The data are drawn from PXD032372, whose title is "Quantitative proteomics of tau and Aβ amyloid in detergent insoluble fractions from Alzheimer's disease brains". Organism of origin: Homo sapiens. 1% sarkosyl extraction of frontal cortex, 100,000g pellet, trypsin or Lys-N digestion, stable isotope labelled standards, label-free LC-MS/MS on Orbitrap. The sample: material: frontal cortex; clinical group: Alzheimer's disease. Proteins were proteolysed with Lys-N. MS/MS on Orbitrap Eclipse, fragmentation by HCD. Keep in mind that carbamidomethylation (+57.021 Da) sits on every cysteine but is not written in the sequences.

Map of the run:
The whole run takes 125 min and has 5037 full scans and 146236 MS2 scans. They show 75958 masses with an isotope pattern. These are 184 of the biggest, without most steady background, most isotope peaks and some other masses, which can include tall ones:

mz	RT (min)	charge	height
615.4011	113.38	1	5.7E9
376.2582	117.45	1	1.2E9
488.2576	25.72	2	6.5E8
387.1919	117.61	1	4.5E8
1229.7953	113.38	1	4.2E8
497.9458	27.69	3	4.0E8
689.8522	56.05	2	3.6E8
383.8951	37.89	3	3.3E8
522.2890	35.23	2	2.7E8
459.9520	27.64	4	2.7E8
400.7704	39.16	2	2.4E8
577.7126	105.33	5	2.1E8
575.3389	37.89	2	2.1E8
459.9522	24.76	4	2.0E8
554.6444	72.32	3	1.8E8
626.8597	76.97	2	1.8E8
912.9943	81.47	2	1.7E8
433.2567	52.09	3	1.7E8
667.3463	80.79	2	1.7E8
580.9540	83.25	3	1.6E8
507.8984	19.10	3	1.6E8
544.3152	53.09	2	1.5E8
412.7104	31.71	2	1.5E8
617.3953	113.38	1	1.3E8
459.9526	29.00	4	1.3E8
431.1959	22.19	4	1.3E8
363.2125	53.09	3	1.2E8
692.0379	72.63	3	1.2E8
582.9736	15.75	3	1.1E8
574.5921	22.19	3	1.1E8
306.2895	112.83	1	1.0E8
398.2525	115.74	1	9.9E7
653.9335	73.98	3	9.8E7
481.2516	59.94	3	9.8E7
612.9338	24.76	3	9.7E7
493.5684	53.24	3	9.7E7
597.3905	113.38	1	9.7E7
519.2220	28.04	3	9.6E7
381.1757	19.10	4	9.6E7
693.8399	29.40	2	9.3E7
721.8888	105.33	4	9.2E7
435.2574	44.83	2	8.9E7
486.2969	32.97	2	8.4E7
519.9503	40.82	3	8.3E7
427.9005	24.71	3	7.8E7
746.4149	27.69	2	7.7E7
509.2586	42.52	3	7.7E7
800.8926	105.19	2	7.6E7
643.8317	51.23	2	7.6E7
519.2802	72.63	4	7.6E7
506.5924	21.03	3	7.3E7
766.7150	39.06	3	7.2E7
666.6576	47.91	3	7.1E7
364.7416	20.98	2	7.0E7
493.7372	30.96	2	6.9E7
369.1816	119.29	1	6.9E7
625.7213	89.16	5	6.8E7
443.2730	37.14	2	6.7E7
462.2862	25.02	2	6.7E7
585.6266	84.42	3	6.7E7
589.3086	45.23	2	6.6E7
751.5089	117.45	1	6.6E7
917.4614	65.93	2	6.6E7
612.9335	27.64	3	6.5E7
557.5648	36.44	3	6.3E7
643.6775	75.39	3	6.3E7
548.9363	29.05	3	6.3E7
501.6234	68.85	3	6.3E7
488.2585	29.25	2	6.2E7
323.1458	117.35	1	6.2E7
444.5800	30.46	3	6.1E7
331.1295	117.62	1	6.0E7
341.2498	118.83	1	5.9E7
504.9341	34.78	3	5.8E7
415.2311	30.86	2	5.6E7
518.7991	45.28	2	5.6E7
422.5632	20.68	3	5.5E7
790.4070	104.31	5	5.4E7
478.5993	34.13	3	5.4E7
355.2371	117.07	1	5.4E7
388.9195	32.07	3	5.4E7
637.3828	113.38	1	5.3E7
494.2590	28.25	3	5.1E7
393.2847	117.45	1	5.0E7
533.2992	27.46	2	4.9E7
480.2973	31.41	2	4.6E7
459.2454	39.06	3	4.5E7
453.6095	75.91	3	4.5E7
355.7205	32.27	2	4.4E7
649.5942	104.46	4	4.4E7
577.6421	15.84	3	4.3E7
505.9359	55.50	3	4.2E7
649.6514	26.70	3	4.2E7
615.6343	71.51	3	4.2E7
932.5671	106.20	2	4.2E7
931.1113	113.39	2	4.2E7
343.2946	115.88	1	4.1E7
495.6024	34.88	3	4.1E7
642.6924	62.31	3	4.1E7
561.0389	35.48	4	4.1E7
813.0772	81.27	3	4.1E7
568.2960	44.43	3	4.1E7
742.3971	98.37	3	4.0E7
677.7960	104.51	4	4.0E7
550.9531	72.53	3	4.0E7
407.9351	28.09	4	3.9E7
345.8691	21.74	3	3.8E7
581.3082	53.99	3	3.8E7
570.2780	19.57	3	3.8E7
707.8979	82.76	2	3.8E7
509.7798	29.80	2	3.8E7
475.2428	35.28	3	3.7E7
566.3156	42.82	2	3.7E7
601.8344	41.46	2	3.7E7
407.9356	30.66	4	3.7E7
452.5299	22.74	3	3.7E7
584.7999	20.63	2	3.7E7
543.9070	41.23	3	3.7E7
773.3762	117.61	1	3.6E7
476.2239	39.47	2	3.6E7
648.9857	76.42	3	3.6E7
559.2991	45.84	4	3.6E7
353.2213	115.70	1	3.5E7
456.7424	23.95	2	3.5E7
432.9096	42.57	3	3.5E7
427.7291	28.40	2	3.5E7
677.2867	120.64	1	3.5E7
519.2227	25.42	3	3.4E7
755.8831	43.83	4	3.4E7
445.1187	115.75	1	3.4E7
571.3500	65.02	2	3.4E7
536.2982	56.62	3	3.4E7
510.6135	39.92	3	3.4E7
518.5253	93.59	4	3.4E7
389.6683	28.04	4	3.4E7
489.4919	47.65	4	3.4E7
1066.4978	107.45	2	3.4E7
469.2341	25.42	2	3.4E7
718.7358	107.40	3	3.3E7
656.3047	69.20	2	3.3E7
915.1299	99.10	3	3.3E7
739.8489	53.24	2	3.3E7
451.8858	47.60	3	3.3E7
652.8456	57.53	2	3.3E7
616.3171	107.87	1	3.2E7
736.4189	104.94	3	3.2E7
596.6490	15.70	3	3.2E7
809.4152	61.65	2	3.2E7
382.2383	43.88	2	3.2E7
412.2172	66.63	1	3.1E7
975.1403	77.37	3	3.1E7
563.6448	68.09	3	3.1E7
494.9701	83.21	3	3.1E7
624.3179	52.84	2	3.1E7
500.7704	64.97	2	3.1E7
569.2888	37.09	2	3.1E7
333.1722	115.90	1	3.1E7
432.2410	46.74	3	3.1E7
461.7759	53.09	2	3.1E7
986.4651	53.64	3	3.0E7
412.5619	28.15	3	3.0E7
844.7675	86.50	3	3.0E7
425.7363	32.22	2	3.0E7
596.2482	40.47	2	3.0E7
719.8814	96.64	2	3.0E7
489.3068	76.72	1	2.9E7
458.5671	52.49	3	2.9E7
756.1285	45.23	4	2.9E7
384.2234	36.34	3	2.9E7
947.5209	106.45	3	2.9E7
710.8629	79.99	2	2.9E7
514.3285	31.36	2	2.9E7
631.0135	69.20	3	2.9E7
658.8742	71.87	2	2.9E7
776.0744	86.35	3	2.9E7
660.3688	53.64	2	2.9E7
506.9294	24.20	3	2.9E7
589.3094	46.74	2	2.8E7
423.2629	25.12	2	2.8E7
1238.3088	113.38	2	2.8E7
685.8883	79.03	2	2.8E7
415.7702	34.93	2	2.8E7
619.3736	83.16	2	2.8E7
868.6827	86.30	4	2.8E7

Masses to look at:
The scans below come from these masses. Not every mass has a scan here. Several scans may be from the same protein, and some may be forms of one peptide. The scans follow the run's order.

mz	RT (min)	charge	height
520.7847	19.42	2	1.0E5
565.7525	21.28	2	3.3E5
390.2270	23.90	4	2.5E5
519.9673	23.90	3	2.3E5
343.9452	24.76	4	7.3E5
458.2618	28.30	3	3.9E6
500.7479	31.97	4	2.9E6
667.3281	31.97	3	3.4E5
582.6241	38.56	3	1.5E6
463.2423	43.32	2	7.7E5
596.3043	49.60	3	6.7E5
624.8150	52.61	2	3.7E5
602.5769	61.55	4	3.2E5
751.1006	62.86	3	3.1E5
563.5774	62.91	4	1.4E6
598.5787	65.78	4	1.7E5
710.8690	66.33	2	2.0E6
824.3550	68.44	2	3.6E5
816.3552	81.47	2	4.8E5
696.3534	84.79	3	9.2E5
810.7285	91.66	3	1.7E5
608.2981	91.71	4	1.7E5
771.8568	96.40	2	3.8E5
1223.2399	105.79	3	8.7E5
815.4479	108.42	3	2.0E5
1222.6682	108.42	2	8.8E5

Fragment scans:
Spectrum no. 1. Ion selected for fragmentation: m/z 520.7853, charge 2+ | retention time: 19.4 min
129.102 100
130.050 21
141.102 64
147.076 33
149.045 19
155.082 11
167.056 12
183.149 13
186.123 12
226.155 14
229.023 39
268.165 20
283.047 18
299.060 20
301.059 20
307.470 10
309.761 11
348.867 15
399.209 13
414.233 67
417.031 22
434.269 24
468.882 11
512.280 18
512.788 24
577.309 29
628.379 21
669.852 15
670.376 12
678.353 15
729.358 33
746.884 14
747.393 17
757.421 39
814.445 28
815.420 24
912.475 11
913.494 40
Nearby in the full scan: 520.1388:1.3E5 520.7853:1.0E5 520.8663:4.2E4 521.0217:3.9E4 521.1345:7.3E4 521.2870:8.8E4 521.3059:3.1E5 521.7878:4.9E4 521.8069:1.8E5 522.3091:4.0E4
Hits:
1. KPHTPFRAS [90%]
Assigned peaks: 577.31 = y5, 678.35 = y6, 815.42 = y7, 912.48 = y8, 226.16 = b2, 399.21 = y7-H2O++, 512.28 = p-NH3++

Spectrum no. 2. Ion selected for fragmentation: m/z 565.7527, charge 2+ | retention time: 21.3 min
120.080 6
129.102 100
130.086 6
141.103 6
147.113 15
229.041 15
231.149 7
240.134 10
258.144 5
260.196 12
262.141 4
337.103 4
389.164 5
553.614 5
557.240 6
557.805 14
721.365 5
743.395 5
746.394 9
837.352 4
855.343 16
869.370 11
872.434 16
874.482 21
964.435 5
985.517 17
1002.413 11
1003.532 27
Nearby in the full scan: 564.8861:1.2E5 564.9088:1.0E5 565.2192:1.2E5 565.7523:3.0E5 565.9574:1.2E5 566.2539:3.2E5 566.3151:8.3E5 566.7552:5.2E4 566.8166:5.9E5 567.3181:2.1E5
Hits:
1. KFYGDEEKD [90%]
Assigned peaks: 262.14 = y2, 855.34 = y7, 1002.41 = y8, 869.37 = b7, 557.24 = p-NH3++, 120.08 = imm. F

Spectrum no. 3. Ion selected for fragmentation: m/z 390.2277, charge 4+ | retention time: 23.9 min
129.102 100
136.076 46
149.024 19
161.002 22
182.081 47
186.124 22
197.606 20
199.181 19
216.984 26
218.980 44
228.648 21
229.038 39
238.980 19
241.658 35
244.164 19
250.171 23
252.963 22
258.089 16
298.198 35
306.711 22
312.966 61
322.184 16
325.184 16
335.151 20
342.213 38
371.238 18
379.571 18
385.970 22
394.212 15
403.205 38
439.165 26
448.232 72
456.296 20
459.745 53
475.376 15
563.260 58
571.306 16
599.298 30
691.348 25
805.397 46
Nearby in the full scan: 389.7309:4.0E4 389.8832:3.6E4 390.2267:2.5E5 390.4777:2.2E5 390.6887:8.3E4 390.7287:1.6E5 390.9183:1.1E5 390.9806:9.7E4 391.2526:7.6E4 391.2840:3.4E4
Hits:
1. KGKNVLINKDIRC [99%]
Assigned peaks: 335.15 = y2, 448.23 = y3, 563.26 = y4, 691.35 = y5, 805.40 = y6, 403.21 = y6++, 459.75 = y7++, 186.12 = b2, 385.97 = p-NH3++++, 342.21 = int. KNV

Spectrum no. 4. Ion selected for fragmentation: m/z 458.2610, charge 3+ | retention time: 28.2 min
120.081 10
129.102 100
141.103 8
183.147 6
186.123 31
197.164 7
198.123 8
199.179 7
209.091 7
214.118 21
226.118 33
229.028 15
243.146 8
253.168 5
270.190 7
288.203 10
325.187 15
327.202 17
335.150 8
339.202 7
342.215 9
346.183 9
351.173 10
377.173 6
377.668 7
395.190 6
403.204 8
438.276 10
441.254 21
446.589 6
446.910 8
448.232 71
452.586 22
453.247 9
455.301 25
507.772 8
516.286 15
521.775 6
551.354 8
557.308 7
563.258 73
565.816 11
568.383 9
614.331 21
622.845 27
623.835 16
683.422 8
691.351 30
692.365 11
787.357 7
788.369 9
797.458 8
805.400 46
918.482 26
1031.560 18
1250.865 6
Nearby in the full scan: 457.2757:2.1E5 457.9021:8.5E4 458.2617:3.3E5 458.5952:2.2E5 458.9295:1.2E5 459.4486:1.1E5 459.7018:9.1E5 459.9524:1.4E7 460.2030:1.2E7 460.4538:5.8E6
Relative to scan 3, this peptide measures about 185.12 Da lighter. Recurring here: scan 3's y2, y3, y4, y5, y6 and y6++.
Hits:
1. KNVLINKDIRC [99%]
Assigned peaks: 335.15 = y2, 448.23 = y3, 563.26 = y4, 691.35 = y5, 346.18 = y5++, 805.40 = y6, 403.20 = y6++, 918.48 = y7, 1031.56 = y8, 516.29 = y8++, 565.82 = y9++, 622.85 = y10++, 243.15 = b2, 342.22 = b3, 455.30 = b4, 568.38 = b5, 788.37 = y6-NH3, 507.77 = y8-NH3++, 557.31 = y9-NH3++, 614.33 = y10-NH3++, 226.12 = b2-NH3, 325.19 = b3-NH3, 438.28 = b4-NH3, 551.35 = b5-NH3, 452.59 = p-NH3+++, 186.12 = int. NV-CO, 214.12 = int. NV, 270.19 = int. IR, 327.20 = int. NVL

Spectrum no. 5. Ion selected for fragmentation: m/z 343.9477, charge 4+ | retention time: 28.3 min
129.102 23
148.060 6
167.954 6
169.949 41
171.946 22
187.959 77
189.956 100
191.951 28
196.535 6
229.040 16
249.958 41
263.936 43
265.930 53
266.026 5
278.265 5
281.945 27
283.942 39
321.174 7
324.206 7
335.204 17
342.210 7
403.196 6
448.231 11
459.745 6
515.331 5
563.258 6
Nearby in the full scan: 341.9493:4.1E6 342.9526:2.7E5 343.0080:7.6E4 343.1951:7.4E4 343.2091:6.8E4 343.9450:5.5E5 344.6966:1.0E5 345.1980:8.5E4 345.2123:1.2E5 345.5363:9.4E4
The same neutral mass as scan 4, in a different charge state and at about the same time. Shared peaks include scan 4's b3, y3, y4 and y6++.
Hits:
1. KNVLINKDIRC [90%]
Assigned peaks: 448.23 = y3, 563.26 = y4, 403.20 = y6++, 459.75 = y7++, 342.21 = b3, 324.21 = b3-H2O

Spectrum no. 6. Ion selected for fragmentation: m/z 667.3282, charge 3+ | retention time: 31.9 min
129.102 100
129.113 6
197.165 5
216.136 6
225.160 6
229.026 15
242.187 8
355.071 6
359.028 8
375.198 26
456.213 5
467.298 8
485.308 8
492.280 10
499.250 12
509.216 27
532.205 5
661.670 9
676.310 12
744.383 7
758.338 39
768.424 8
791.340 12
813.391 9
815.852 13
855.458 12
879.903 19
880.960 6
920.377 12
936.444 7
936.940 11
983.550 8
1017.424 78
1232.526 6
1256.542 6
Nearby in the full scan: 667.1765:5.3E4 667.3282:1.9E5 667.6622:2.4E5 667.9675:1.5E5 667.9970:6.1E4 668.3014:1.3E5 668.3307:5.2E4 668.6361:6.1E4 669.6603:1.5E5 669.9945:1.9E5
Hits:
1. KIKDPDASKPEDWDERA [99%]
Assigned peaks: 375.20 = y3, 676.31 = y5, 791.34 = y6, 920.38 = y7, 1017.42 = y8, 509.22 = y8++, 758.34 = y13++, 815.85 = y14++, 879.90 = y15++, 936.44 = y16++, 242.19 = b2, 485.31 = b4, 768.42 = b7, 855.46 = b8, 983.55 = b9, 492.28 = b9++, 813.39 = b14++, 225.16 = b2-NH3, 467.30 = b4-H2O, 216.14 = int. SK, 499.25 = int. PDASK, 129.11 = imm. R, 936.94 = y16++ iso1

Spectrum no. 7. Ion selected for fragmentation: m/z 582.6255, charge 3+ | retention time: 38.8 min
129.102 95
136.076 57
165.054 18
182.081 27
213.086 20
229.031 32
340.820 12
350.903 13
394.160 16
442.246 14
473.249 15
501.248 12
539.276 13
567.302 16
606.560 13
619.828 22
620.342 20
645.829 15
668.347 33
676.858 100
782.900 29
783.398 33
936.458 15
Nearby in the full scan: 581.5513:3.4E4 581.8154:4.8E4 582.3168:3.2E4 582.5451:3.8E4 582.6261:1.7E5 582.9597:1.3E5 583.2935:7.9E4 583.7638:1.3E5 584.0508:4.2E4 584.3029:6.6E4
Hits:
1. KGEWKPRQIDNPDY [90%]
Assigned peaks: 182.08 = y1, 394.16 = y3, 501.25 = b4, 619.83 = b10++, 676.86 = b11++, 782.90 = b13++, 668.35 = b11-NH3++, 473.25 = a4, 213.09 = int. PD, 136.08 = imm. Y, 783.40 = b13++ iso1

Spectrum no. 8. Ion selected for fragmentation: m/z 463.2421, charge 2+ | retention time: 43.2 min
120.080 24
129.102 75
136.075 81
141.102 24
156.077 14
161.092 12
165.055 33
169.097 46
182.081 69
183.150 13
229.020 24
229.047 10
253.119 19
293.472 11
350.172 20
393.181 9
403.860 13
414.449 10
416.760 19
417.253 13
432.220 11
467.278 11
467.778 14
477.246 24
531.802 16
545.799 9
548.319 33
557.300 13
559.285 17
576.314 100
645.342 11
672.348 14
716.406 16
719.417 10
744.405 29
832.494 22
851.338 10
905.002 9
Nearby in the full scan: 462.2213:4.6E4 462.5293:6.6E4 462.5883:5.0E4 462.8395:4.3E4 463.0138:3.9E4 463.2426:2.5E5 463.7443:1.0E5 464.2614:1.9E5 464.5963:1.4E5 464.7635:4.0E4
Hits:
1. KGYQVPAY [99%]
Assigned peaks: 182.08 = y1, 253.12 = y2, 350.17 = y3, 477.25 = b4, 576.31 = b5, 744.41 = b7, 169.10 = b2-NH3, 559.29 = b5-NH3, 548.32 = a5, 716.41 = a7, 136.08 = imm. Y

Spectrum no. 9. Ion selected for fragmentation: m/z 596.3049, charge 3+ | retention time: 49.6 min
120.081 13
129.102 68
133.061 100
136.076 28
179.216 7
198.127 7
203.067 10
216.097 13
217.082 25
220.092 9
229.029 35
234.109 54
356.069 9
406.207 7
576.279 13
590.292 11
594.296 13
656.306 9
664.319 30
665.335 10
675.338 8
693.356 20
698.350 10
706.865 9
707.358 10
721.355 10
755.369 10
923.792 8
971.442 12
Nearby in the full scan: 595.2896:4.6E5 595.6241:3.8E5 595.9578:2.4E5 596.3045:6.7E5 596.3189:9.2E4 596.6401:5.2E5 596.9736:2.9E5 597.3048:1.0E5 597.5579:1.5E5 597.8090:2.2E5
Hits:
1. KNYTSVYDKNNLLTN [99%]
Assigned peaks: 133.06 = y1, 234.11 = y2, 406.21 = b3, 594.30 = b5, 693.36 = b6, 971.44 = b8, 664.32 = b11++, 216.10 = y2-H2O, 217.08 = y2-NH3, 576.28 = b5-H2O, 675.34 = b6-H2O, 590.29 = p-H2O+++, 136.08 = imm. Y

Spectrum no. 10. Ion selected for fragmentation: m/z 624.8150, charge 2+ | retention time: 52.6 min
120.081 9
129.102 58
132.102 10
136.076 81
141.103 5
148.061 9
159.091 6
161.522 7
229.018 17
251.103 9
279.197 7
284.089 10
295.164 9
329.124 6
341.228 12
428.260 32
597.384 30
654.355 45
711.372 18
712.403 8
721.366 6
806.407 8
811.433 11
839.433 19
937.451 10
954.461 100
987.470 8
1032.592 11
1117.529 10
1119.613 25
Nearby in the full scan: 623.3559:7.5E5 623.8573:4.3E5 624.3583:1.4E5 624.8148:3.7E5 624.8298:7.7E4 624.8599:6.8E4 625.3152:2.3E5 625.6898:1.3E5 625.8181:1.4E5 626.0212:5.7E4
Hits:
1. RIASPEGQDYL [99%]
Assigned peaks: 132.10 = y1, 295.16 = y2, 341.23 = b3, 428.26 = b4, 654.36 = b6, 711.37 = b7, 839.43 = b8, 954.46 = b9, 1117.53 = b10, 136.08 = imm. Y

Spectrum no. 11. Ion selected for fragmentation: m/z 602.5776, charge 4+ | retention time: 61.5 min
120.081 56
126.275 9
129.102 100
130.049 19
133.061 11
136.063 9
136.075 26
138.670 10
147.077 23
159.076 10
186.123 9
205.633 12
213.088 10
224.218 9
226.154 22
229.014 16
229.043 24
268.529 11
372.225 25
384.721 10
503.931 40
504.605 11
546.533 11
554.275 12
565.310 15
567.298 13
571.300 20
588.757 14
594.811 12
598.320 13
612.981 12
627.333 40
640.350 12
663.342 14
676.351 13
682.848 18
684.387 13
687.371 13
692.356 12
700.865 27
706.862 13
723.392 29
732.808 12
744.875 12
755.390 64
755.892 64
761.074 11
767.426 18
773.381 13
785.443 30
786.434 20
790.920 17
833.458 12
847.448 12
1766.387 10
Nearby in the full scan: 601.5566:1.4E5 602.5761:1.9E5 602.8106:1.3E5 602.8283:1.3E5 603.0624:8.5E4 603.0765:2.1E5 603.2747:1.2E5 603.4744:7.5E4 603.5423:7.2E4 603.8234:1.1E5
Hits:
1. KDLDVITIPSKDVVM[+15.9949]VHEPKQ [90%]
Assigned peaks: 147.08 = y1, 372.23 = y3, 663.34 = y11++, 706.86 = y12++, 755.39 = y13++, 503.93 = y13+++, 571.30 = b5, 684.39 = b6, 785.44 = b7, 130.05 = y1-NH3, 723.39 = y13-CH4SO++, 554.28 = b5-NH3, 767.43 = b7-H2O, 598.32 = p-NH3++++, 755.89 = y13++ iso1

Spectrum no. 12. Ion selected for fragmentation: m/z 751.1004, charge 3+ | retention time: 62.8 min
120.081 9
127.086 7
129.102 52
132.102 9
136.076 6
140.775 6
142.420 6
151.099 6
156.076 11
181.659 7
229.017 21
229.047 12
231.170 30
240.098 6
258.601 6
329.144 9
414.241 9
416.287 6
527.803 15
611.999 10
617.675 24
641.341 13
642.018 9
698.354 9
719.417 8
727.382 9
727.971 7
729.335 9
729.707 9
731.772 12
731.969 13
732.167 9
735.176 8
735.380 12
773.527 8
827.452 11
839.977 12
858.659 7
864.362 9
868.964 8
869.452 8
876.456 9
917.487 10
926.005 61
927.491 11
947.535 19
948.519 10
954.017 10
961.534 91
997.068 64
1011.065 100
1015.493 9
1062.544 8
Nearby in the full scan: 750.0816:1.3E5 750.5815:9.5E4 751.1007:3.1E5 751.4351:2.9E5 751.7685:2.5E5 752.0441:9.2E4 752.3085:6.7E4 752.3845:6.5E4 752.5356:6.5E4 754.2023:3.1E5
Hits:
1. KSRVVAGEVQVQRLQGDAVVL [90%]
Assigned peaks: 132.10 = y1, 231.17 = y2, 414.24 = b8++, 527.80 = b10++, 719.42 = b13++, 926.01 = b17++, 961.53 = b18++, 1011.07 = b19++

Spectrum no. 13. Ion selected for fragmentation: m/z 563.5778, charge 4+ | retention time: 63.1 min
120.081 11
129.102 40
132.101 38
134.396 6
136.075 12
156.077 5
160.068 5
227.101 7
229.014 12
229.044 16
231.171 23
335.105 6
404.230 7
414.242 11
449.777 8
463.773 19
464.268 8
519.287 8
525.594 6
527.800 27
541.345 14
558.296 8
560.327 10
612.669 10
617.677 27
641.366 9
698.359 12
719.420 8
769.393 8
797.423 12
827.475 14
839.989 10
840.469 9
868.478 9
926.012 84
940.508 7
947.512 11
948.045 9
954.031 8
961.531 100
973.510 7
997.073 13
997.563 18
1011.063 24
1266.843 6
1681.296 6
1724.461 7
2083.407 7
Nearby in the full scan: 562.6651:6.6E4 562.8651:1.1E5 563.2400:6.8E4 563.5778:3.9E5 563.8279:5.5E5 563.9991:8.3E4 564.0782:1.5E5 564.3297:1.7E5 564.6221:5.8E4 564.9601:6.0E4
Same neutral mass as scan 12, in a different charge state and at about the same time. The peaks in common include that scan's b8++, b10++, b13++, b17++, b18++, b19++, y1 and y2.
Hits:
1. KSRVVAGEVQVQRLQGDAVVL [99%]
Assigned peaks: 132.10 = y1, 231.17 = y2, 827.48 = b8, 414.24 = b8++, 463.77 = b9++, 527.80 = b10++, 641.37 = b12++, 719.42 = b13++, 839.99 = b15++, 560.33 = b15+++, 926.01 = b17++, 617.68 = b17+++, 961.53 = b18++, 1011.06 = b19++, 519.29 = b10-NH3++

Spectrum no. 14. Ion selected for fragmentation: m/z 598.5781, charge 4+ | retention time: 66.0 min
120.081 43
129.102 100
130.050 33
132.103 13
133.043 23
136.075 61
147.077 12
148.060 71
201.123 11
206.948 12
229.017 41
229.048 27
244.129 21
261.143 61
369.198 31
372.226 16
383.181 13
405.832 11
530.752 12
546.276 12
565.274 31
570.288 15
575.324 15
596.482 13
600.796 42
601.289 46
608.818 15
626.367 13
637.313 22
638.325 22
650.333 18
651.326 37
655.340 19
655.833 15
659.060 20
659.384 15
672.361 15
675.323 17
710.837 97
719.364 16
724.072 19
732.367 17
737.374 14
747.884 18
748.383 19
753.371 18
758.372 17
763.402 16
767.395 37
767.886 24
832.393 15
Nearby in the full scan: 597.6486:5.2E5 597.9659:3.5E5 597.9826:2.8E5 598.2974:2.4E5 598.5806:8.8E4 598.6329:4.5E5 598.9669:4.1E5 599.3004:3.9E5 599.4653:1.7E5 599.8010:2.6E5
Against scan 11, the neutral mass is about 16.00 Da lighter. Shared peaks include scan 11's y1 and y3. Moved by the same mass, divided by the ion's charge: that scan's y11++ to 655.34.
Hits:
1. KDLDVITIPSKDVVMVHEPKQ [90%]
Assigned peaks: 147.08 = y1, 372.23 = y3, 638.33 = y5, 369.20 = y6++, 655.34 = y11++, 244.13 = b2, 130.05 = y1-NH3

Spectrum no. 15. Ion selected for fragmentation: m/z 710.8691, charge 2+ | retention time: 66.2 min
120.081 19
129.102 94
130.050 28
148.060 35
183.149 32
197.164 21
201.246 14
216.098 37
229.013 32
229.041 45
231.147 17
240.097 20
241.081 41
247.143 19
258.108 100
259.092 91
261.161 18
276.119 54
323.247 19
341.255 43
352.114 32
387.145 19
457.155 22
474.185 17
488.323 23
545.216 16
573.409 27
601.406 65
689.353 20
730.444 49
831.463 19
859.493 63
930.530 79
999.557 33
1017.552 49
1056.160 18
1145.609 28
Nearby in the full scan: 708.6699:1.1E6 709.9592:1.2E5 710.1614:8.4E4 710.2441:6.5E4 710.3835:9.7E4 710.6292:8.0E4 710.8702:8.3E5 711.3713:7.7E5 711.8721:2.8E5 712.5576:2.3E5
Hits:
1. KIVFLEEASQQE [99%]
Assigned peaks: 148.06 = y1, 276.12 = y2, 341.26 = b3, 488.32 = b4, 601.41 = b5, 730.44 = b6, 859.49 = b7, 930.53 = b8, 1017.55 = b9, 1145.61 = b10, 130.05 = y1-H2O, 258.11 = y2-H2O, 259.09 = y2-NH3, 474.19 = y4-NH3, 545.22 = y5-NH3, 323.25 = b3-H2O, 999.56 = b9-H2O, 573.41 = a5, 216.10 = int. SQ, 247.14 = int. VF, 261.16 = int. FL, 120.08 = imm. F

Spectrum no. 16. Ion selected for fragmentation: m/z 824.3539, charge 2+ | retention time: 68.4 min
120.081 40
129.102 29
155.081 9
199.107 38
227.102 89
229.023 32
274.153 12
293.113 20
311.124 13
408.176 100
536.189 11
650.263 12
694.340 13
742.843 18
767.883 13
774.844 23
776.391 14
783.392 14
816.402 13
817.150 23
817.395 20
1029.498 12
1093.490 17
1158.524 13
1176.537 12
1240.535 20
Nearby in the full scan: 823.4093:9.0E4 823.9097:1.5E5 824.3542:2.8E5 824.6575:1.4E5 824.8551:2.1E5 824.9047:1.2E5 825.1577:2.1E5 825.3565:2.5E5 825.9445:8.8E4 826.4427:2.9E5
Hits:
1. KVCM[+15.9949]DLNDTFPEY [90%]
Assigned peaks: 311.12 = y2, 408.18 = y3, 650.26 = b5, 1240.54 = b10, 293.11 = y2-H2O, 1176.54 = b10-CH4SO, 120.08 = imm. F

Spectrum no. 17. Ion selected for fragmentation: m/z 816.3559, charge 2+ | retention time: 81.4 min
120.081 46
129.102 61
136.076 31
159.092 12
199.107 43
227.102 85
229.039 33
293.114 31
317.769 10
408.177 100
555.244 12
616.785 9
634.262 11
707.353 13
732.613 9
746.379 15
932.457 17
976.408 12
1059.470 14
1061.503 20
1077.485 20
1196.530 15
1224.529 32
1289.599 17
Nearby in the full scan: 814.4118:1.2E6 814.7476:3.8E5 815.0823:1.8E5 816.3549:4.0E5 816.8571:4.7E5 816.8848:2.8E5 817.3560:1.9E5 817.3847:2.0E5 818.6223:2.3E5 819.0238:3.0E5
Compared with scan 16, the neutral mass is about 16.00 Da lighter. Recurring here: scan 16's y3. Moved by the same mass: scan 16's b5 to 634.26, b10 to 1224.53.
Hits:
1. KVCMDLNDTFPEY [90%]
Assigned peaks: 408.18 = y3, 555.24 = y4, 634.26 = b5, 976.41 = b8, 1077.49 = b9, 1224.53 = b10, 293.11 = y2-H2O, 1059.47 = b9-H2O, 199.11 = int. PE-CO, 227.10 = int. PE, 120.08 = imm. F, 136.08 = imm. Y

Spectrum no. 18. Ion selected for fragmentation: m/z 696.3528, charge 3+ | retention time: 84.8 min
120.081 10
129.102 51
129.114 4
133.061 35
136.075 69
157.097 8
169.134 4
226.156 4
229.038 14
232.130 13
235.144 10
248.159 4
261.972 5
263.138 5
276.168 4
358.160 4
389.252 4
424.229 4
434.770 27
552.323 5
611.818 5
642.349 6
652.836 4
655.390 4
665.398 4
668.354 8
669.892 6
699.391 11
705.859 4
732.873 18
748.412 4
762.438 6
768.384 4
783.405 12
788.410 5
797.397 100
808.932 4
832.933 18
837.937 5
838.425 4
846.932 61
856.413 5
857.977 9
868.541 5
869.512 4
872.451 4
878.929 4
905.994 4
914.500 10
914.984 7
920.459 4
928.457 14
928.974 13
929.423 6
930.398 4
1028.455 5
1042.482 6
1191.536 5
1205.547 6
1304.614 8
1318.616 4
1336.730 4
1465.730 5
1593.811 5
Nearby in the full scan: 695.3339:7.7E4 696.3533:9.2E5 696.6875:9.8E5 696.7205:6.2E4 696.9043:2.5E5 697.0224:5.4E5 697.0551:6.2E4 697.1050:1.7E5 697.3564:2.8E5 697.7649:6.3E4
Hits:
1. KFLYLGDDRNIEEVYVGG [99%]
Assigned peaks: 133.06 = y2, 232.13 = y3, 768.38 = y14++, 276.17 = b2, 389.25 = b3, 552.32 = b4, 665.40 = b5, 611.82 = b10++, 668.35 = b11++, 732.87 = b12++, 1593.81 = b13, 797.40 = b13++, 846.93 = b14++, 928.46 = b15++, 837.94 = b14-H2O++, 838.43 = b14-NH3++, 129.10 = int. VG-CO, 157.10 = int. VG, 235.14 = int. VY-CO, 263.14 = int. VY, 358.16 = int. EEV, 120.08 = imm. F, 129.11 = imm. R, 136.08 = imm. Y

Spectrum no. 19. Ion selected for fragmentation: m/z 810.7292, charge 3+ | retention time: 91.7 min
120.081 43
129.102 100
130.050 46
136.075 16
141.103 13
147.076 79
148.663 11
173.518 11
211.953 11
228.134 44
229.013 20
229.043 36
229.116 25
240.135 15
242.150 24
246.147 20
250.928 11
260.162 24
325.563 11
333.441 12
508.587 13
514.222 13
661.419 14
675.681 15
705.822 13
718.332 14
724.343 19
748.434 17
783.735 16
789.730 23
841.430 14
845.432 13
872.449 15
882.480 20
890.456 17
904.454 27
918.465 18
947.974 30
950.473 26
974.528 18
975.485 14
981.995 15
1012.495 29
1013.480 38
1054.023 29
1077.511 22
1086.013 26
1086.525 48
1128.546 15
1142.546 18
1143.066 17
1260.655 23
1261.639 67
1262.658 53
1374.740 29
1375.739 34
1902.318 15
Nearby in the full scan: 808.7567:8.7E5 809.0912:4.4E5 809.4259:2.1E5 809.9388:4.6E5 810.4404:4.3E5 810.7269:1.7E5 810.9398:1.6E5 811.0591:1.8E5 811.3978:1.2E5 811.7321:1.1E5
Hits:
1. KETTEESIKETERFVSEM[+15.9949]LQ [90%]
Assigned peaks: 147.08 = y1, 260.16 = y2, 718.33 = b6, 904.45 = b15++, 947.97 = b16++, 1012.50 = b17++, 1086.01 = b18++, 1142.55 = b19++, 130.05 = y1-NH3, 242.15 = y2-H2O, 240.14 = b2-H2O, 1077.51 = b18-NH3++, 120.08 = imm. F

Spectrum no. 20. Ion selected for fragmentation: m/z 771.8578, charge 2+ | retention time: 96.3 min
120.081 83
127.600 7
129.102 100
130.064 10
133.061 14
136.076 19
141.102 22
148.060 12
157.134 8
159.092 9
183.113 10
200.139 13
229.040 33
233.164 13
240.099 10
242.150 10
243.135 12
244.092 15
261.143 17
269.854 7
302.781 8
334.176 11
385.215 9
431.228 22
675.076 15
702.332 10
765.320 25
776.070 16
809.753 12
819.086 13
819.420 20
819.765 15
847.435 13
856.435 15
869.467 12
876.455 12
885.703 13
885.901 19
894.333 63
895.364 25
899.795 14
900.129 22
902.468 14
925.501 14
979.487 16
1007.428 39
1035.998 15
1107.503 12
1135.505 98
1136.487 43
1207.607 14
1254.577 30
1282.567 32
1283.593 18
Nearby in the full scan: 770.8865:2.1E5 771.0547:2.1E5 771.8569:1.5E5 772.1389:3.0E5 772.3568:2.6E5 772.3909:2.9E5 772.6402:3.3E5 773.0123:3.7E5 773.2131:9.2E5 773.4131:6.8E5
Hits:
1. [+42.0106]-SRSYNDELQFLE [90%]
Assigned peaks: 148.06 = y1, 261.14 = y2, 765.32 = b6, 1007.43 = b8, 1135.51 = b9, 1282.57 = b10, 243.14 = y2-H2O, 1107.50 = a9, 1254.58 = a10, 120.08 = imm. F, 136.08 = imm. Y

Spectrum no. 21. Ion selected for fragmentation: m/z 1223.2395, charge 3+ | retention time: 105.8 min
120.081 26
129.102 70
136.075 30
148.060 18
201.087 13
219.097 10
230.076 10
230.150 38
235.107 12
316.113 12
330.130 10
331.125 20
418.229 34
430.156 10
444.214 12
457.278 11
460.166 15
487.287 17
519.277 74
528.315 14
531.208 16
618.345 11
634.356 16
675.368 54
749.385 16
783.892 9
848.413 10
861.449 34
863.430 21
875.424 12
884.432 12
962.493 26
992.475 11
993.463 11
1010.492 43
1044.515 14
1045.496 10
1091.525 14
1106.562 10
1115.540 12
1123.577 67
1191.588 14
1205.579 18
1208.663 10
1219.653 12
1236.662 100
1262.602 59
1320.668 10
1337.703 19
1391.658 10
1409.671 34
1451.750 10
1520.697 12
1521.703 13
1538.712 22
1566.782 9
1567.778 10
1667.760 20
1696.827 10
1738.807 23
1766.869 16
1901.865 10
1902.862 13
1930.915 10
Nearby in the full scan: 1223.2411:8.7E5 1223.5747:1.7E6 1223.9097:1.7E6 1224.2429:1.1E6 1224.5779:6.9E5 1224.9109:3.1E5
Hits:
1. KSGTIFDNFLITNDEAYAEEFGNETWGVTKAAE [99%]
Assigned peaks: 148.06 = y1, 219.10 = y2, 418.23 = y4, 519.28 = y5, 618.35 = y6, 675.37 = y7, 861.45 = y8, 962.49 = y9, 1205.58 = y11, 1262.60 = y12, 1409.67 = y13, 1538.71 = y14, 1667.76 = y15, 1738.81 = y16, 1901.87 = y17, 487.29 = b5, 634.36 = b6, 749.39 = b7, 863.43 = b8, 1010.49 = b9, 1123.58 = b10, 1236.66 = b11, 1337.70 = b12, 1451.75 = b13, 1566.78 = b14, 783.89 = b14++, 848.41 = b15++, 1766.87 = b16, 201.09 = y2-H2O, 1391.66 = y13-H2O, 1520.70 = y14-H2O, 992.48 = b9-H2O, 993.46 = b9-NH3, 1106.56 = b10-NH3, 875.42 = b16-NH3++, 1208.66 = a11, 230.08 = int. DN, 230.15 = int. TK, 235.11 = int. AY, 316.11 = int. DEA, 330.13 = int. AEE, 331.13 = int. TND, 430.16 = int. NDEA, 460.17 = int. TNDE, 120.08 = imm. F, 136.08 = imm. Y, 1521.70 = y14-H2O iso1, 1567.78 = b14 iso1, 1902.86 = y17 iso1

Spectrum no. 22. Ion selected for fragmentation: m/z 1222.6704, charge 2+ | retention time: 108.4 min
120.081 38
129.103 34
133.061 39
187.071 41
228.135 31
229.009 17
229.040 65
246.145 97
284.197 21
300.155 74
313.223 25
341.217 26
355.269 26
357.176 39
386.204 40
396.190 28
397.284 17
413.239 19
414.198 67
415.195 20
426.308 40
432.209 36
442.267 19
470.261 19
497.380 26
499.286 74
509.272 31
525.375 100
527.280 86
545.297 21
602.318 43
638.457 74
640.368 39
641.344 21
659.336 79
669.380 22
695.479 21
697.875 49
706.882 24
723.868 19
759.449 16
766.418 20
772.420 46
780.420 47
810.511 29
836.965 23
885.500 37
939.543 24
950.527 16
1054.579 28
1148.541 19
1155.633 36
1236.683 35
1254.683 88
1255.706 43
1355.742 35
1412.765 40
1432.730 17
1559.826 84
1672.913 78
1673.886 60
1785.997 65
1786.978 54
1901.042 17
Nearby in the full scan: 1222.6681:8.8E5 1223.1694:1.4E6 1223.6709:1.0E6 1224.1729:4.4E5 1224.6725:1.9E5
Hits:
1. KLIAVIGDEDTVTGFLLGGIGELN [99%]
Assigned peaks: 133.06 = y1, 246.15 = y2, 432.21 = y4, 545.30 = y5, 602.32 = y6, 659.34 = y7, 772.42 = y8, 885.50 = y9, 355.27 = b3, 426.31 = b4, 525.38 = b5, 638.46 = b6, 695.48 = b7, 810.51 = b8, 939.54 = b9, 1054.58 = b10, 1155.63 = b11, 1254.68 = b12, 1355.74 = b13, 1412.77 = b14, 706.88 = b14++, 1559.83 = b15, 780.42 = b15++, 1672.91 = b16, 836.97 = b16++, 1786.00 = b17, 950.53 = b19++, 228.14 = y2-H2O, 357.18 = y3-H2O, 414.20 = y4-H2O, 527.28 = y5-H2O, 1236.68 = b12-H2O, 669.38 = b13-H2O++, 697.88 = b14-H2O++, 497.38 = a5, 187.07 = int. GE, 284.20 = int. IAV, 300.16 = int. IGE, 341.22 = int. AVIG, 397.28 = int. LIAV, 413.24 = int. IGEL, 120.08 = imm. F

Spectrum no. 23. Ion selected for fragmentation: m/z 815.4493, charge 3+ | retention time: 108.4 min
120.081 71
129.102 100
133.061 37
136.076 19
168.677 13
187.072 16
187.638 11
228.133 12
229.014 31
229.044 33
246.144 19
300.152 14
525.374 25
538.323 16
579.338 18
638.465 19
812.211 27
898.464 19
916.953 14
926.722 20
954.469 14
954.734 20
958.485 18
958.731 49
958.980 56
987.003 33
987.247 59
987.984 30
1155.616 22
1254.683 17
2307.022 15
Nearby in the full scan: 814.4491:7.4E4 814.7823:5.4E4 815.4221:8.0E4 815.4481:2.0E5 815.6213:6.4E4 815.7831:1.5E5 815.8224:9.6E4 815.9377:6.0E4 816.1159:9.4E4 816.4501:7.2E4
The same neutral mass as scan 22, at another charge and at about the same time. Shared peaks include that scan's b5, b6, b11, b12, y1 and y2.
Hits:
1. KLIAVIGDEDTVTGFLLGGIGELN [90%]
Assigned peaks: 133.06 = y1, 246.14 = y2, 525.37 = b5, 638.47 = b6, 1155.62 = b11, 1254.68 = b12, 228.13 = y2-H2O, 120.08 = imm. F

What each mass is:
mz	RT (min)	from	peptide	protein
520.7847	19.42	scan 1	KPHTPFRAS	KIF2A (or a close relative)
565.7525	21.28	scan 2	KFYGDEEKD	CALR
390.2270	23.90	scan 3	KGKNVLINKDIRC	CALR
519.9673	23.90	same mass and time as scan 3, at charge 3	KGKNVLINKDIRC	CALR
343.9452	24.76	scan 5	KNVLINKDIRC	CALR
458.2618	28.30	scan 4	KNVLINKDIRC	CALR
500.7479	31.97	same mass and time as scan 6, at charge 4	KIKDPDASKPEDWDERA	CALR
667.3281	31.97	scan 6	KIKDPDASKPEDWDERA	CALR
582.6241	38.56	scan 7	KGEWKPRQIDNPDY	CALR
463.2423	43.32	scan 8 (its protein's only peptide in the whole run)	KGYQVPAY	SYNGR3 (rests on one peptide)
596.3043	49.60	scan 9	KNYTSVYDKNNLLTN	GDA
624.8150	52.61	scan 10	RIASPEGQDYL	RTCB
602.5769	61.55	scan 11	KDLDVITIPSKDVVM[+15.9949]VHEPKQ	KIF2A
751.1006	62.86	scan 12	KSRVVAGEVQVQRLQGDAVVL	IGSF8
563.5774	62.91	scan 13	KSRVVAGEVQVQRLQGDAVVL	IGSF8
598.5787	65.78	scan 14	KDLDVITIPSKDVVMVHEPKQ	KIF2A
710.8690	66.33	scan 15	KIVFLEEASQQE	GDA
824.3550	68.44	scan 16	KVCM[+15.9949]DLNDTFPEY	GDA
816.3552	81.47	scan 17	KVCMDLNDTFPEY	GDA
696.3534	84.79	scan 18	KFLYLGDDRNIEEVYVGG	GDA
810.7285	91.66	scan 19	KETTEESIKETERFVSEM[+15.9949]LQ	GDA
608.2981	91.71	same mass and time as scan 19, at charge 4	KETTEESIKETERFVSEM[+15.9949]LQ	GDA
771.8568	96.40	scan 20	[+42.0106]-SRSYNDELQFLE	RTCB
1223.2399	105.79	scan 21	KSGTIFDNFLITNDEAYAEEFGNETWGVTKAAE	CALR
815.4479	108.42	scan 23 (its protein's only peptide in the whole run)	KLIAVIGDEDTVTGFLLGGIGELN	ATP6V1F (rests on one peptide)
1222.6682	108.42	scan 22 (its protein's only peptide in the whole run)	KLIAVIGDEDTVTGFLLGGIGELN	ATP6V1F (rests on one peptide)

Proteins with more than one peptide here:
- Scans 1, 11 and 14: 2 peptides of Kinesin-like protein KIF2A (KIF2A, O00139). These scans cover residues 241-261 and 499-507 of its 706 residues. 1 of the peptides could also come from a close relative.
- Scans 2, 3, 4, 5, 6, 7 and 21: 6 peptides of Calreticulin (CALR, P27797). These scans cover residues 55-63, 151-163, 207-223, 272-285 and 322-354 of its 417 residues.
- Scans 9, 15, 16, 17, 18 and 19: 5 peptides of Guanine deaminase (GDA, Q9Y2T3). These scans cover residues 41-52, 168-200, 259-273 and 427-444 of its 454 residues.
- Scans 10 and 20: 2 peptides of RNA-splicing ligase RtcB homolog (RTCB, Q9Y3I0). These scans cover residues 2-13 and 297-307 of its 505 residues.